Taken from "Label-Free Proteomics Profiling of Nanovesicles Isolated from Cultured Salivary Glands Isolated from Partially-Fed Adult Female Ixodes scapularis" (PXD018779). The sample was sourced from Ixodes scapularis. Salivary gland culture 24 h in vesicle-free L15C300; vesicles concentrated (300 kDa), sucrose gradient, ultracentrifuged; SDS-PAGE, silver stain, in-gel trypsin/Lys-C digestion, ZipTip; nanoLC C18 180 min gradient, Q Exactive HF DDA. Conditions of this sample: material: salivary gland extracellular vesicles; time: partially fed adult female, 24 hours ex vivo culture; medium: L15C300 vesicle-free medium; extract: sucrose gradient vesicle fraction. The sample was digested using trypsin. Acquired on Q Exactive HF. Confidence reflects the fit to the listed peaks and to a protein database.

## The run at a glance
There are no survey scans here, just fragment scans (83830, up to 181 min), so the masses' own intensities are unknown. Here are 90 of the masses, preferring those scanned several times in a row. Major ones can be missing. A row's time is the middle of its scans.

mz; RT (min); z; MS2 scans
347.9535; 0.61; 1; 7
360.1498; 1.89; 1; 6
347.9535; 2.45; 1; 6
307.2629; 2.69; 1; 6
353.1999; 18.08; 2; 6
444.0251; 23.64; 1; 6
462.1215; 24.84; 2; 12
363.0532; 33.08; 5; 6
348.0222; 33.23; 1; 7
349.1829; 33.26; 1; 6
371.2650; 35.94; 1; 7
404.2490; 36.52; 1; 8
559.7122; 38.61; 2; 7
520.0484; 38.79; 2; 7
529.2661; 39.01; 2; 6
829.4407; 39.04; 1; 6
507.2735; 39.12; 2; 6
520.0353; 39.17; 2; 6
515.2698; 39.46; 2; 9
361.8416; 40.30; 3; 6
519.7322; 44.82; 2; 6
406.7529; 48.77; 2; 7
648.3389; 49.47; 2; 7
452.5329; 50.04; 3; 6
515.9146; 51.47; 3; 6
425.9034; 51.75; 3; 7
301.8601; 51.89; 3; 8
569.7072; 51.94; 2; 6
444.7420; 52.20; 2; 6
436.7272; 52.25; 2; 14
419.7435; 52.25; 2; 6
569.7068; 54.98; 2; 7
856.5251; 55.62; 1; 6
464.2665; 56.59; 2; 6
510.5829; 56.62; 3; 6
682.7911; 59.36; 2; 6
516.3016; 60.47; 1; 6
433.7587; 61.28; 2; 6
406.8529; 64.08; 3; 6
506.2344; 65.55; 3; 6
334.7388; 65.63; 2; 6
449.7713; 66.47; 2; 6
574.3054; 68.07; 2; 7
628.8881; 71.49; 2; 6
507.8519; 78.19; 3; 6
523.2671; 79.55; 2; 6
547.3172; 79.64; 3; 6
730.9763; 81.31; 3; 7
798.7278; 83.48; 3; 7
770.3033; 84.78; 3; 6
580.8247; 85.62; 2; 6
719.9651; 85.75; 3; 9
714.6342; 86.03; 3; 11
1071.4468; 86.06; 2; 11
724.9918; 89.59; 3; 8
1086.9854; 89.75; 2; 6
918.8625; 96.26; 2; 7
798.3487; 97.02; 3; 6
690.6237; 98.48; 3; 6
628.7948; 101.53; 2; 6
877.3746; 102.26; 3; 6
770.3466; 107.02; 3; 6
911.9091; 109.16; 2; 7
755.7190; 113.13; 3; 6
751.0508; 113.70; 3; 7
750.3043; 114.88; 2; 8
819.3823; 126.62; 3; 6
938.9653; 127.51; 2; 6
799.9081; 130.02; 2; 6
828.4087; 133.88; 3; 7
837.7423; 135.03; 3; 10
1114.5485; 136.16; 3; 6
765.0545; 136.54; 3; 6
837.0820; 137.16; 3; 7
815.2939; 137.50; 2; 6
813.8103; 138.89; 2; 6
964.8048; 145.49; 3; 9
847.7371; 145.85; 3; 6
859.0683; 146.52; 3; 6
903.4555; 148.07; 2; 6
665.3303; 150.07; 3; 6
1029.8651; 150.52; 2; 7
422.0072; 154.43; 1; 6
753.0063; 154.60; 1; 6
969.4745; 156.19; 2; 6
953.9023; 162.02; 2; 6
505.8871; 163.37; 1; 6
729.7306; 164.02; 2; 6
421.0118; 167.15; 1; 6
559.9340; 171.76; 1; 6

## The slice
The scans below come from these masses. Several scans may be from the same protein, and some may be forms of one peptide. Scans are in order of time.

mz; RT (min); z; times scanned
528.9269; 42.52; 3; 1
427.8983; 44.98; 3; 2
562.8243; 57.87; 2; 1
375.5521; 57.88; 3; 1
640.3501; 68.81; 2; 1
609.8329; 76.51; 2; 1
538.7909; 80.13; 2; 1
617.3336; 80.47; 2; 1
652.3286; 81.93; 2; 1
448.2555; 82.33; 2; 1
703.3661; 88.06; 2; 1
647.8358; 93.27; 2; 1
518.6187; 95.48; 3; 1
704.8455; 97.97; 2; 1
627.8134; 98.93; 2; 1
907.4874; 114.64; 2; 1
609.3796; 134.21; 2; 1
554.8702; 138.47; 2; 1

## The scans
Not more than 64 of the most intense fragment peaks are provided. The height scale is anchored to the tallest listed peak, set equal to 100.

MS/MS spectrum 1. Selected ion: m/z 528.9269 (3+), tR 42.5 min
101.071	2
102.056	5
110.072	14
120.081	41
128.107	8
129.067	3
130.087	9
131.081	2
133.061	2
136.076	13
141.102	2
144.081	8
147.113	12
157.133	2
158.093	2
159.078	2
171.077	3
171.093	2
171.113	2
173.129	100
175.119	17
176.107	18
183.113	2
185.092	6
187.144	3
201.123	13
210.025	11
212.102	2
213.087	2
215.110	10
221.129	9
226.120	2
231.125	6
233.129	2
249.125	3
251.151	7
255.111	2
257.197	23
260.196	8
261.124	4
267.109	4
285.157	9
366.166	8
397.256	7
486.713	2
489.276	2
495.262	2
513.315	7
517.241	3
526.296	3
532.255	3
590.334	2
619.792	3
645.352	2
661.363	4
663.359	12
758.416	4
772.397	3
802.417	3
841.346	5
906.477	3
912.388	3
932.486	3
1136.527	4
Shortlist:
  SLFTDDDKHEHLK	99%
Peak labels: 147.113 [y1] | 260.196 [y2] | 397.256 [y3] | 526.296 [y4] | 663.359 [y5] | 906.477 [y7] | 1136.527 [y9] | 201.123 [b2] | 130.087 [y1-NH3] | 645.352 [y5-H2O] | 183.113 [b2-H2O] | 173.129 [a2] | 221.129 [internal FT-CO] | 249.125 [internal FT] | 251.151 [internal HL] | 267.109 [internal HE] | 102.056 [imm E] | 110.072 [imm H] | 120.081 [imm F]

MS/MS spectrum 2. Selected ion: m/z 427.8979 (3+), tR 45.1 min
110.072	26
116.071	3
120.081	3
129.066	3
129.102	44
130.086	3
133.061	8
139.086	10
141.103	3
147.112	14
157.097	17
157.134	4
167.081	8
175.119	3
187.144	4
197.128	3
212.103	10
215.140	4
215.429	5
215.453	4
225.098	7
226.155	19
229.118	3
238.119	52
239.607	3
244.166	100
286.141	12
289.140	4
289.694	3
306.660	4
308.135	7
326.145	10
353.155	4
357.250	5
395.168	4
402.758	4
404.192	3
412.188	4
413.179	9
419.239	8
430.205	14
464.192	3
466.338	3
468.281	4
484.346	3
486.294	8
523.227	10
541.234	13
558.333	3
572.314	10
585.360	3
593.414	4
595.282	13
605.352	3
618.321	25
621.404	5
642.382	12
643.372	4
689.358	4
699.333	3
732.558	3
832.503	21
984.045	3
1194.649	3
Shortlist:
  STHSQVGVEIPK	99%
Peak labels: 147.112 [y1] | 244.166 [y2] | 357.250 [y3] | 486.294 [y4] | 585.360 [y5] | 642.382 [y6] | 1194.649 [y11] | 326.145 [b3] | 413.179 [b4] | 541.234 [b5] | 129.102 [y1-H2O] | 130.086 [y1-NH3] | 226.155 [y2-H2O] | 468.281 [y4-H2O] | 308.135 [b3-H2O] | 395.168 [b4-H2O] | 523.227 [b5-H2O] | 286.141 [internal GVE] | 353.155 [internal HSQ] | 110.072 [imm H]

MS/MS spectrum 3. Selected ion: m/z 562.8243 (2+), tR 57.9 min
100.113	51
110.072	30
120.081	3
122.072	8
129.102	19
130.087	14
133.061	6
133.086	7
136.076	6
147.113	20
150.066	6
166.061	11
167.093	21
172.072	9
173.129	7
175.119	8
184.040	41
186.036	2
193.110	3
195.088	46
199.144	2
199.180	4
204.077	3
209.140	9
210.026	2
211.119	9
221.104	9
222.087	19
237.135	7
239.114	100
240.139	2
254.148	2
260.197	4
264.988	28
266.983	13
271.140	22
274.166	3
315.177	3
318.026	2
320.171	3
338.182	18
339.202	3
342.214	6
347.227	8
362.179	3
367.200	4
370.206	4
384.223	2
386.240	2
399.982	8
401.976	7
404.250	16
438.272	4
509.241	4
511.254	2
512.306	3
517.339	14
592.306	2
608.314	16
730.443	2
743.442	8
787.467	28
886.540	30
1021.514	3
Shortlist:
  THVGNVLGSIK	99%
Peak labels: 147.113 [y1] | 260.197 [y2] | 347.227 [y3] | 404.250 [y4] | 517.339 [y5] | 730.443 [y7] | 787.467 [y8] | 886.540 [y9] | 512.306 [y10++] | 239.114 [b2] | 338.182 [b3] | 509.241 [b5] | 608.314 [b6] | 129.102 [y1-H2O] | 130.087 [y1-NH3] | 386.240 [y4-H2O] | 221.104 [b2-H2O] | 320.171 [b3-H2O] | 211.119 [a2] | 172.072 [internal GN] | 209.140 [internal HV-CO] | 237.135 [internal HV] | 271.140 [internal VGN] | 370.206 [internal VGNV] | 384.223 [internal GNVL] | 110.072 [imm H]

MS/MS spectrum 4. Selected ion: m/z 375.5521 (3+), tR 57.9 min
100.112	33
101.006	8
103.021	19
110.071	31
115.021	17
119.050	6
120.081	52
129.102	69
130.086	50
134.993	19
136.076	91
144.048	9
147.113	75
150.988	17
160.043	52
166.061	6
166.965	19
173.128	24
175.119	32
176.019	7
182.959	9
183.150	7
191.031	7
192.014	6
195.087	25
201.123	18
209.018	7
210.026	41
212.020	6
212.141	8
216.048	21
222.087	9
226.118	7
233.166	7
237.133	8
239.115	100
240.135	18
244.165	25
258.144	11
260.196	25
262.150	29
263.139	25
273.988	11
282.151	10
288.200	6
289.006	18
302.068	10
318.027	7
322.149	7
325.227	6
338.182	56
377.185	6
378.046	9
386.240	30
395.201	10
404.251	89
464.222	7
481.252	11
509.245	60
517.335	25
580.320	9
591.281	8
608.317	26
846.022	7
Same neutral mass as scan 3, at another charge and at about the same time. Shared peaks include scan 3's b2, b3, b5, b6, y1, y2, y4 and y5.
Shortlist:
  THVGNVLGSIK	99%
Peak labels: 147.113 [y1] | 260.196 [y2] | 404.251 [y4] | 517.335 [y5] | 239.115 [b2] | 338.182 [b3] | 395.201 [b4] | 509.245 [b5] | 608.317 [b6] | 129.102 [y1-H2O] | 130.086 [y1-NH3] | 386.240 [y4-H2O] | 591.281 [b6-NH3] | 481.252 [b10-NH3++] | 580.320 [a6] | 173.128 [internal SI-CO] | 201.123 [internal SI] | 237.133 [internal HV] | 240.135 [internal LGS-H2O] | 258.144 [internal LGS] | 110.071 [imm H]

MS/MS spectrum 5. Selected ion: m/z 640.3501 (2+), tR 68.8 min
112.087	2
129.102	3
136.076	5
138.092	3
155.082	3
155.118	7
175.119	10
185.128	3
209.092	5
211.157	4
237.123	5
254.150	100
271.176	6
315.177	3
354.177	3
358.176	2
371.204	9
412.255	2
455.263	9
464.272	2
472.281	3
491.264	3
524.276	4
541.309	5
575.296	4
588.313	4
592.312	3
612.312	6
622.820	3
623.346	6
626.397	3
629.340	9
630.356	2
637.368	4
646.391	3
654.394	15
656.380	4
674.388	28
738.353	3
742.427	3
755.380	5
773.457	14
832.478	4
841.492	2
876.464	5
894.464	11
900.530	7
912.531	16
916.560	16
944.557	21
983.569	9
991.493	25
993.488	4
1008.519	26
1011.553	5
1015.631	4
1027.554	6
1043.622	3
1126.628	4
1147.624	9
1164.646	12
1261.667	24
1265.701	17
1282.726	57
Shortlist: unknown

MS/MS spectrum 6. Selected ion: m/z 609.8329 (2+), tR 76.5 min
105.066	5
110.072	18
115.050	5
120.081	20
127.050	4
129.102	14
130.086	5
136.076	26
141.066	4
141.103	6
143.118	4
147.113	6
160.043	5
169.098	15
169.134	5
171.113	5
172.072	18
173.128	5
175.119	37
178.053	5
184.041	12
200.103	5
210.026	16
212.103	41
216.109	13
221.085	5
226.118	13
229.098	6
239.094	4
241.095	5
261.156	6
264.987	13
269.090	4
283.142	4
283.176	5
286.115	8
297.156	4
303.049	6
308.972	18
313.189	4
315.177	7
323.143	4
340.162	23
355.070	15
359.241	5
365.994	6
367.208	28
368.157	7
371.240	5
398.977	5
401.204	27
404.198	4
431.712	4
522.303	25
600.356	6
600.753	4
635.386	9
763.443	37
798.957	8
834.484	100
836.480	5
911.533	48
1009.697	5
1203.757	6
Shortlist:
  GGGNVAQIYAIR	99%
Peak labels: 175.119 [y1] | 359.241 [y3] | 522.303 [y4] | 635.386 [y5] | 763.443 [y6] | 834.484 [y7] | 115.050 [b2] | 172.072 [b3] | 286.115 [b4] | 269.090 [b4-NH3] | 368.157 [b5-NH3] | 313.189 [internal AQI] | 136.076 [imm Y]

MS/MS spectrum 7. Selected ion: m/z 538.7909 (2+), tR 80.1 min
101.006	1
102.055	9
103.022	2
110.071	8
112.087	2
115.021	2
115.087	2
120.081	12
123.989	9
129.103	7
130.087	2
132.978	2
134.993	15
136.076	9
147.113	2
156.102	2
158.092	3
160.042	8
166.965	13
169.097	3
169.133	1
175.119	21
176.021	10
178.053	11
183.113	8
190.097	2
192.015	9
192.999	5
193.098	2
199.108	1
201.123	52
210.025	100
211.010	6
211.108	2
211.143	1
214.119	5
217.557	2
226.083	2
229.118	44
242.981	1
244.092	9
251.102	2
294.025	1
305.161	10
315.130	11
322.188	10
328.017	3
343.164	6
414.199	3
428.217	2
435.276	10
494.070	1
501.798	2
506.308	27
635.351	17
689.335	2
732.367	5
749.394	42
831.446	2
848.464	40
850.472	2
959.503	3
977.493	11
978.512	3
Shortlist:
  VEVNEAIFR	99%
Peak labels: 175.119 [y1] | 322.188 [y2] | 435.276 [y3] | 506.308 [y4] | 635.351 [y5] | 749.394 [y6] | 848.464 [y7] | 229.118 [b2] | 158.092 [y1-NH3] | 305.161 [y2-NH3] | 732.367 [y6-NH3] | 959.503 [y8-H2O] | 211.108 [b2-H2O] | 201.123 [a2] | 214.119 [internal VN] | 226.083 [internal NE-H2O] | 244.092 [internal NE] | 315.130 [internal NEA] | 343.164 [internal EVN] | 414.199 [internal VNEA] | 428.217 [internal NEAI] | 102.055 [imm E] | 112.087 [imm R-NH3] | 120.081 [imm F]

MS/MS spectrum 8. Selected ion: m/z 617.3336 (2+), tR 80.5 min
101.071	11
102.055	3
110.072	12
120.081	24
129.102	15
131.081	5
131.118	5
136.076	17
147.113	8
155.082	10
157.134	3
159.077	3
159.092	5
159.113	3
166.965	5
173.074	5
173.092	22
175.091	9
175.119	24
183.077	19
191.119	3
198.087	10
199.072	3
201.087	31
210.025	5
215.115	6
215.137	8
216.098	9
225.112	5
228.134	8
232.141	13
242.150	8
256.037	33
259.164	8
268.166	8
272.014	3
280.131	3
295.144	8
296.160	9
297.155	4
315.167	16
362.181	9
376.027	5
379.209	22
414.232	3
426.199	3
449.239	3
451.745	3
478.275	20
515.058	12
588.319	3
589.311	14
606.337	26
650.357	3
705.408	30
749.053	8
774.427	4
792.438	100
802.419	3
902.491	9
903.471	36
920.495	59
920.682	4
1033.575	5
Shortlist:
  EAIQSVQVFGR	99%
Peak labels: 175.119 [y1] | 232.141 [y2] | 379.209 [y3] | 478.275 [y4] | 606.337 [y5] | 705.408 [y6] | 792.438 [y7] | 920.495 [y8] | 1033.575 [y9] | 201.087 [b2] | 215.115 [y2-NH3] | 362.181 [y3-NH3] | 589.311 [y5-NH3] | 774.427 [y7-H2O] | 902.491 [y8-H2O] | 903.471 [y8-NH3] | 451.745 [y8-H2O++] | 183.077 [b2-H2O] | 296.160 [b3-H2O] | 102.055 [a1] | 173.092 [a2] | 198.087 [internal QS-H2O] | 216.098 [internal QS] | 228.134 [internal VQ] | 242.150 [internal IQ] | 297.155 [internal QSV-H2O] | 315.167 [internal QSV] | 414.232 [internal SVQV] | 101.071 [imm Q] | 120.081 [imm F]

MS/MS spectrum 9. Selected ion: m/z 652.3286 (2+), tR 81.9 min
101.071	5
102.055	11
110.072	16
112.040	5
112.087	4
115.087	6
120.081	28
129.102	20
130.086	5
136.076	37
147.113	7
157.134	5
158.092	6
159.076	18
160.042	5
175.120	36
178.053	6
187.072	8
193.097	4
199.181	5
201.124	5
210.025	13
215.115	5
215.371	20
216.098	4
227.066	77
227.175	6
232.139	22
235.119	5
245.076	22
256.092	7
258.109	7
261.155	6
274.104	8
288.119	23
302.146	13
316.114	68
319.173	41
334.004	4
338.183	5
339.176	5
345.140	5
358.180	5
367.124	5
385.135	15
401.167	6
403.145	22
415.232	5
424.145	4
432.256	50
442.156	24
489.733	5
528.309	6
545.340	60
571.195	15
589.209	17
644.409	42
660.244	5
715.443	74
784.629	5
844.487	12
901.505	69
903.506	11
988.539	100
Shortlist:
  [Acetyl]-SDASGEAVILSGR	99%
Peak labels: 175.120 [y1] | 232.139 [y2] | 319.173 [y3] | 432.256 [y4] | 545.340 [y5] | 644.409 [y6] | 715.443 [y7] | 844.487 [y8] | 901.505 [y9] | 988.539 [y10] | 245.076 [b2] | 316.114 [b3] | 403.145 [b4] | 589.209 [b6] | 660.244 [b7] | 158.092 [y1-NH3] | 215.115 [y2-NH3] | 302.146 [y3-NH3] | 415.232 [y4-NH3] | 528.309 [y5-NH3] | 227.066 [b2-H2O] | 385.135 [b4-H2O] | 442.156 [b5-H2O] | 571.195 [b6-H2O] | 102.055 [a1] | 288.119 [a3] | 159.076 [internal AS] | 187.072 [internal DA] | 199.181 [internal IL-CO] | 201.124 [internal LS] | 216.098 [internal ASG] | 227.175 [internal IL] | 256.092 [internal DAS-H2O] | 258.109 [internal GEA] | 274.104 [internal DAS] | 345.140 [internal ASGE] | 112.087 [imm R-NH3]

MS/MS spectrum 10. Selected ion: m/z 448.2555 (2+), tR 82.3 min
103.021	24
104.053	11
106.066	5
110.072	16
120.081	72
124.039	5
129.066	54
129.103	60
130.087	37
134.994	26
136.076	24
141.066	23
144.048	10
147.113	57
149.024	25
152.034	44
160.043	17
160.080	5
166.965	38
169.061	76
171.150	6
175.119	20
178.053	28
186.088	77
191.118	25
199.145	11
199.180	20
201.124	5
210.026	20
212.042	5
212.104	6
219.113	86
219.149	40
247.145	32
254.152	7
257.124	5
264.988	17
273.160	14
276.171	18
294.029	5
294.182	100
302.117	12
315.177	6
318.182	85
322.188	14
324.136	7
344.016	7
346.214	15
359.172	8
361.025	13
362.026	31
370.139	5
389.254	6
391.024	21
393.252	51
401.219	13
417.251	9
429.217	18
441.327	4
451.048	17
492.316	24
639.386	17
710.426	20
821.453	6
Shortlist:
  GQAFVVFK	99%
Peak labels: 147.113 [y1] | 294.182 [y2] | 393.252 [y3] | 492.316 [y4] | 639.386 [y5] | 710.426 [y6] | 186.088 [b2] | 257.124 [b3] | 129.103 [y1-H2O] | 130.087 [y1-NH3] | 276.171 [y2-H2O] | 821.453 [y7-NH3] | 169.061 [b2-NH3] | 318.182 [internal AFV] | 346.214 [internal FVV] | 417.251 [internal AFVV] | 120.081 [imm F]

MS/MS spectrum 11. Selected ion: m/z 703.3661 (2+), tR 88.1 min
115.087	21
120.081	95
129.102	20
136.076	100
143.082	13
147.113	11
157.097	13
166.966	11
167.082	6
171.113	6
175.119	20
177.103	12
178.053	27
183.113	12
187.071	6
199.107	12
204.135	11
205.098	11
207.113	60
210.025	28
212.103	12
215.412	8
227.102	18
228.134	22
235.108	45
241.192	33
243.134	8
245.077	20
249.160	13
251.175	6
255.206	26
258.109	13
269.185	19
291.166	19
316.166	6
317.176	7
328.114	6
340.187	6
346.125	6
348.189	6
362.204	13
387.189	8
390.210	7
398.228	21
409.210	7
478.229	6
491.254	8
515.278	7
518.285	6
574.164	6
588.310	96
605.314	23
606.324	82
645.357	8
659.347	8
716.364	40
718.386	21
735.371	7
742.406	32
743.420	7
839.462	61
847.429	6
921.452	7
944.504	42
Shortlist:
  AYINPEISLEEK	99%
Peak labels: 147.113 [y1] | 518.285 [y4] | 605.314 [y5] | 718.386 [y6] | 847.429 [y7] | 944.504 [y8] | 235.108 [b2] | 348.189 [b3] | 129.102 [y1-H2O] | 387.189 [y3-H2O] | 207.113 [a2] | 340.187 [internal PEI] | 136.076 [imm Y]

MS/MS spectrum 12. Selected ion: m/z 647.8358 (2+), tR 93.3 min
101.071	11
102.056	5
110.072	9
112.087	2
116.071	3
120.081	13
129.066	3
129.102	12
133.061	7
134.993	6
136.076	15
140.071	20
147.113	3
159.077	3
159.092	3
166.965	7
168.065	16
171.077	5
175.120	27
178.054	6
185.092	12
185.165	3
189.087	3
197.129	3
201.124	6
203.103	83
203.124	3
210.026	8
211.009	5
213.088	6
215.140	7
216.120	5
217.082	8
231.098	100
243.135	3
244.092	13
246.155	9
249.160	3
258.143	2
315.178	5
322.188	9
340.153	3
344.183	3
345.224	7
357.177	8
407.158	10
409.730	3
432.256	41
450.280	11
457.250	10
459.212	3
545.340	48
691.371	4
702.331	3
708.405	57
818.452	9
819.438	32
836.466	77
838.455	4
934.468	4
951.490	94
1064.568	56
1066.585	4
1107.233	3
Shortlist:
  TEIDQYLSVAR	99%
Peak labels: 175.120 [y1] | 246.155 [y2] | 345.224 [y3] | 432.256 [y4] | 545.340 [y5] | 708.405 [y6] | 836.466 [y7] | 951.490 [y8] | 1064.568 [y9] | 231.098 [b2] | 344.183 [b3] | 459.212 [b4] | 691.371 [y6-NH3] | 818.452 [y7-H2O] | 819.438 [y7-NH3] | 409.730 [y7-H2O++] | 934.468 [y8-NH3] | 213.088 [b2-H2O] | 203.103 [a2] | 201.124 [internal LS] | 215.140 [internal EI-CO] | 243.135 [internal EI] | 244.092 [internal DQ] | 258.143 [internal SVA] | 357.177 [internal IDQ] | 407.158 [internal DQY] | 101.071 [imm Q] | 102.056 [imm E] | 112.087 [imm R-NH3] | 136.076 [imm Y]

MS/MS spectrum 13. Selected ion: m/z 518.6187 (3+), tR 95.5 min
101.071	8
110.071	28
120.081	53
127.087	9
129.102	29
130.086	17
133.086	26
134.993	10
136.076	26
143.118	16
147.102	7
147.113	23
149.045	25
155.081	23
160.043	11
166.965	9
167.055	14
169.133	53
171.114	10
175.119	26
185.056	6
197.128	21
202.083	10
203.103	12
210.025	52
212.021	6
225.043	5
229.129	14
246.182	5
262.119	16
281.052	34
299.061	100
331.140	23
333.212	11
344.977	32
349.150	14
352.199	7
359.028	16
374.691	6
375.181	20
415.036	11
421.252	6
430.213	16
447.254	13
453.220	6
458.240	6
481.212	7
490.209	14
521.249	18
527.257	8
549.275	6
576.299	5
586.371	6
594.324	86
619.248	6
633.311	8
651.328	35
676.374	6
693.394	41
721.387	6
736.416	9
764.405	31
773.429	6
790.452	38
Shortlist:
  GGQTHLGLPVFNSVK	99%
Peak labels: 147.113 [y1] | 246.182 [y2] | 333.212 [y3] | 447.254 [y4] | 594.324 [y5] | 693.394 [y6] | 790.452 [y7] | 481.212 [b5] | 651.328 [b7] | 764.405 [b8] | 129.102 [y1-H2O] | 130.086 [y1-NH3] | 676.374 [y6-NH3] | 773.429 [y7-NH3] | 633.311 [b7-H2O] | 453.220 [a5] | 331.140 [internal FNS-H2O] | 349.150 [internal FNS] | 352.199 [internal THL] | 458.240 [internal PVFN] | 101.071 [imm Q] | 110.071 [imm H] | 120.081 [imm F]

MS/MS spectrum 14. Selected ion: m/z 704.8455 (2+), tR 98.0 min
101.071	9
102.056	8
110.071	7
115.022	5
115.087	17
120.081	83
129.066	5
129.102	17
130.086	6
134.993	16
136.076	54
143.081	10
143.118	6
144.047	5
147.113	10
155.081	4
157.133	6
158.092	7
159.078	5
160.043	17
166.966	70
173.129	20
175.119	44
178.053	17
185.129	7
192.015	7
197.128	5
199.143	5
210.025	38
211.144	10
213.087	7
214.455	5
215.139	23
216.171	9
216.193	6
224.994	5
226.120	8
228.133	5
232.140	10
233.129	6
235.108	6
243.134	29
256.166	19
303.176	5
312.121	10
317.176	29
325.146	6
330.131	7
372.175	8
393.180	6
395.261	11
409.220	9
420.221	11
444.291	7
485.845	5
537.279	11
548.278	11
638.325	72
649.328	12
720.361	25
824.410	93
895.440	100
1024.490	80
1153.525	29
Shortlist:
  AALEEAWTQYAR	99%
Peak labels: 175.119 [y1] | 409.220 [y3] | 537.279 [y4] | 638.325 [y5] | 824.410 [y6] | 895.440 [y7] | 1024.490 [y8] | 1153.525 [y9] | 143.081 [b2] | 256.166 [b3] | 158.092 [y1-NH3] | 115.087 [a2] | 157.133 [internal AL-CO] | 185.129 [internal AL] | 215.139 [internal LE-CO] | 235.108 [internal YA] | 243.134 [internal LE] | 312.121 [internal EEA-H2O] | 330.131 [internal EEA] | 372.175 [internal LEE] | 101.071 [imm Q] | 102.056 [imm E] | 136.076 [imm Y]

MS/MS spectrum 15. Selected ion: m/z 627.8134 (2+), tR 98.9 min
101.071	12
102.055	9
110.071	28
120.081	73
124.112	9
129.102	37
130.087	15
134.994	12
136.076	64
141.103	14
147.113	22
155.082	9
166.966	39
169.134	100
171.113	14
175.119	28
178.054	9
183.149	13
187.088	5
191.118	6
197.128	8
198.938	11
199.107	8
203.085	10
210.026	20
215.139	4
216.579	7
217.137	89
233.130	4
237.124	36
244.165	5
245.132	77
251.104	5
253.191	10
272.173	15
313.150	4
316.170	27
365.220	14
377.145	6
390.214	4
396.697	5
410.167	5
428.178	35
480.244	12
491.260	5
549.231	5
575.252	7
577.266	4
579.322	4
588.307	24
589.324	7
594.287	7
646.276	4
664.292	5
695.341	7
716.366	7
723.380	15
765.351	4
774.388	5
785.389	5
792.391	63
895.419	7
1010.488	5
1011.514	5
Shortlist:
  IMAFPTNDFAK	99%
Peak labels: 147.113 [y1] | 365.220 [y3] | 480.244 [y4] | 594.287 [y5] | 695.341 [y6] | 792.391 [y7] | 396.697 [y7++] | 1010.488 [y9] | 245.132 [b2] | 316.170 [b3] | 129.102 [y1-H2O] | 130.087 [y1-NH3] | 577.266 [y5-NH3] | 774.388 [y7-H2O] | 217.137 [a2] | 313.150 [internal PTN] | 377.145 [internal NDF] | 428.178 [internal PTND] | 120.081 [imm F]

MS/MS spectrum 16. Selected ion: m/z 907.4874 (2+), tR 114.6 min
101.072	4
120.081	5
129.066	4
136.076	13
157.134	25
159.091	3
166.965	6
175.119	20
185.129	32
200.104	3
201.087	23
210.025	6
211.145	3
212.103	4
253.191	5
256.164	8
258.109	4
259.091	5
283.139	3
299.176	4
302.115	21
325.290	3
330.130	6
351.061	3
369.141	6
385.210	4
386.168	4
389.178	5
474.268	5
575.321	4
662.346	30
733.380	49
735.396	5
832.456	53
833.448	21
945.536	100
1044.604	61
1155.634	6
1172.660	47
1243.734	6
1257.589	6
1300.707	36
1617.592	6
Shortlist:
  ALAEEGAQVIVASTGLER	99%
Peak labels: 175.119 [y1] | 474.268 [y4] | 575.321 [y5] | 662.346 [y6] | 733.380 [y7] | 832.456 [y8] | 945.536 [y9] | 1044.604 [y10] | 1172.660 [y11] | 1300.707 [y13] | 185.129 [b2] | 256.164 [b3] | 385.210 [b4] | 1155.634 [y11-NH3] | 157.134 [a2] | 129.066 [internal GA] | 200.104 [internal AQ] | 201.087 [internal AE] | 258.109 [internal EGA] | 259.091 [internal EE] | 330.130 [internal AEE] | 386.168 [internal EGAQ] | 101.072 [imm Q]

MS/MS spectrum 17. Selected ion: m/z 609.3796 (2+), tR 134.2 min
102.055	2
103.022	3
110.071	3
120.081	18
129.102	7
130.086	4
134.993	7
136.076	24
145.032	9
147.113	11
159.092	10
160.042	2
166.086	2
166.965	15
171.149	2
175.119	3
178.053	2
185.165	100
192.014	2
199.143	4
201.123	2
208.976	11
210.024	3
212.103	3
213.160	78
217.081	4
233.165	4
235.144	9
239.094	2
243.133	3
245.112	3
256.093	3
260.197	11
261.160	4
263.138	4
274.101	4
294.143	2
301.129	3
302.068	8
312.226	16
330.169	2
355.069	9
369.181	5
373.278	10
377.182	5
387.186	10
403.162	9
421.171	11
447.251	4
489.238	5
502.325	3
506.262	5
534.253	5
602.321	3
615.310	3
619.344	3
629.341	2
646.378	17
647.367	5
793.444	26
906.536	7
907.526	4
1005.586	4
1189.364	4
Shortlist:
  LVVLFGSEILK	99%
Peak labels: 147.113 [y1] | 260.197 [y2] | 373.278 [y3] | 502.325 [y4] | 646.378 [y6] | 793.444 [y7] | 906.536 [y8] | 1005.586 [y9] | 213.160 [b2] | 312.226 [b3] | 129.102 [y1-H2O] | 130.086 [y1-NH3] | 629.341 [y6-NH3] | 185.165 [a2] | 171.149 [internal VV-CO] | 199.143 [internal VV] | 217.081 [internal SE] | 233.165 [internal LF-CO] | 243.133 [internal EI] | 256.093 [internal GSE-H2O] | 261.160 [internal LF] | 274.101 [internal GSE] | 330.169 [internal SEI] | 387.186 [internal GSEI] | 421.171 [internal FGSE] | 102.055 [imm E] | 120.081 [imm F]

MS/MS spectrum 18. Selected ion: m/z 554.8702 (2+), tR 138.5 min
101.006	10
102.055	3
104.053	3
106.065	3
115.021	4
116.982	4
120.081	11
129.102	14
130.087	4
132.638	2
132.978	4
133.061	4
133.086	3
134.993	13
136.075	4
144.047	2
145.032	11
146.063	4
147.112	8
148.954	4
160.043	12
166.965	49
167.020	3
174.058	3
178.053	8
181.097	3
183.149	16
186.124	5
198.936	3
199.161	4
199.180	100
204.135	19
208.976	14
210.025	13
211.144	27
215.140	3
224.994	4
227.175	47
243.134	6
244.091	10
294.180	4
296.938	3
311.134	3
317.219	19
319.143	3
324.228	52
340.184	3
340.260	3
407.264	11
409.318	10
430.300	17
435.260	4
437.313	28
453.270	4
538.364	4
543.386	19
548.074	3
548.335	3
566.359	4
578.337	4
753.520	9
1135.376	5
Shortlist:
  LLEPILLLGK	99%
Peak labels: 147.112 [y1] | 204.135 [y2] | 317.219 [y3] | 430.300 [y4] | 543.386 [y5] | 753.520 [y7] | 227.175 [b2] | 453.270 [b4] | 566.359 [b5] | 129.102 [y1-H2O] | 130.087 [y1-NH3] | 186.124 [y2-H2O] | 435.260 [b4-H2O] | 548.335 [b5-H2O] | 199.180 [a2] | 324.228 [internal PIL] | 340.184 [internal LEP] | 340.260 [internal ILL] | 437.313 [internal PILL] | 102.055 [imm E]

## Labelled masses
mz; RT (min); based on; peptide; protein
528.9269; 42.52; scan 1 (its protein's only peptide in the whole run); SLFTDDDKHEHLK; Rho GDP-dissociation inhibitor 3 (B7Q1I8) (rests on one peptide)
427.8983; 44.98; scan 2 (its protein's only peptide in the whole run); STHSQVGVEIPK; Putative two thyropin protein (A0A4D5RB06) (rests on one peptide)
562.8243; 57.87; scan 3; THVGNVLGSIK; Reticulon-like protein (A0A4D5RG21)
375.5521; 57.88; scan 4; THVGNVLGSIK; Reticulon-like protein (A0A4D5RG21)
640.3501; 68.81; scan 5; unassigned; -
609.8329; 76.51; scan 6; GGGNVAQIYAIR; Small ribosomal subunit protein uS9 (A0A4D5RLJ6)
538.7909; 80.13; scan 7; VEVNEAIFR; Transaldolase (A0A4D5S1P1)
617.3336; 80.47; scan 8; EAIQSVQVFGR; Small ribosomal subunit protein uS9 (A0A4D5RLJ6)
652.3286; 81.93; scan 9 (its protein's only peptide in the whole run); [Acetyl]-SDASGEAVILSGR; Uncharacterized protein (B7PXT3) (rests on one peptide)
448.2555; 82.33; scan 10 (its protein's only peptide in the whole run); GQAFVVFK; U1 small nuclear ribonucleoprotein A, putative (B7PQ08) (rests on one peptide)
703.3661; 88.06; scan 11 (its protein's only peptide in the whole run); AYINPEISLEEK; Stress-induced-phosphoprotein 1 (A0A4D5RYC1) (rests on one peptide)
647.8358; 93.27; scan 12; TEIDQYLSVAR; Reticulon-like protein (A0A4D5RG21)
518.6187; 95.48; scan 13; GGQTHLGLPVFNSVK; Putative succinyl-coa synthetase alpha subunit (A0A4D5REK4)
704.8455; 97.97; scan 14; AALEEAWTQYAR; F-actin-capping protein subunit alpha (A0A4D5REM5)
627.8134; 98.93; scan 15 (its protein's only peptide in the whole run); IMAFPTNDFAK; Glutathione peroxidase (A0A4D5RKI6) (rests on one peptide)
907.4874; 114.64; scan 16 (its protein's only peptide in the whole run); ALAEEGAQVIVASTGLER; (3R)-3-hydroxyacyl-CoA dehydrogenase (B7P335) (rests on one peptide)
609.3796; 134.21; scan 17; LVVLFGSEILK; Transaldolase (A0A4D5S1P1)
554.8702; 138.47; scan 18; LLEPILLLGK; Small ribosomal subunit protein uS9 (A0A4D5RLJ6)

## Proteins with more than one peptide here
- Scans 3, 4 and 12: 2 peptides of Reticulon-like protein (A0A4D5RG21). These scans cover residues 356-377 of its 389 residues.
- Scans 6, 8 and 18: 3 peptides of Small ribosomal subunit protein uS9 (A0A4D5RLJ6). These scans cover residues 102-112, 148-157 and 171-182 of its 243 residues.
- Scans 7 and 17: 2 peptides of Transaldolase (A0A4D5S1P1). These scans cover residues 77-87 and 277-285 of its 321 residues.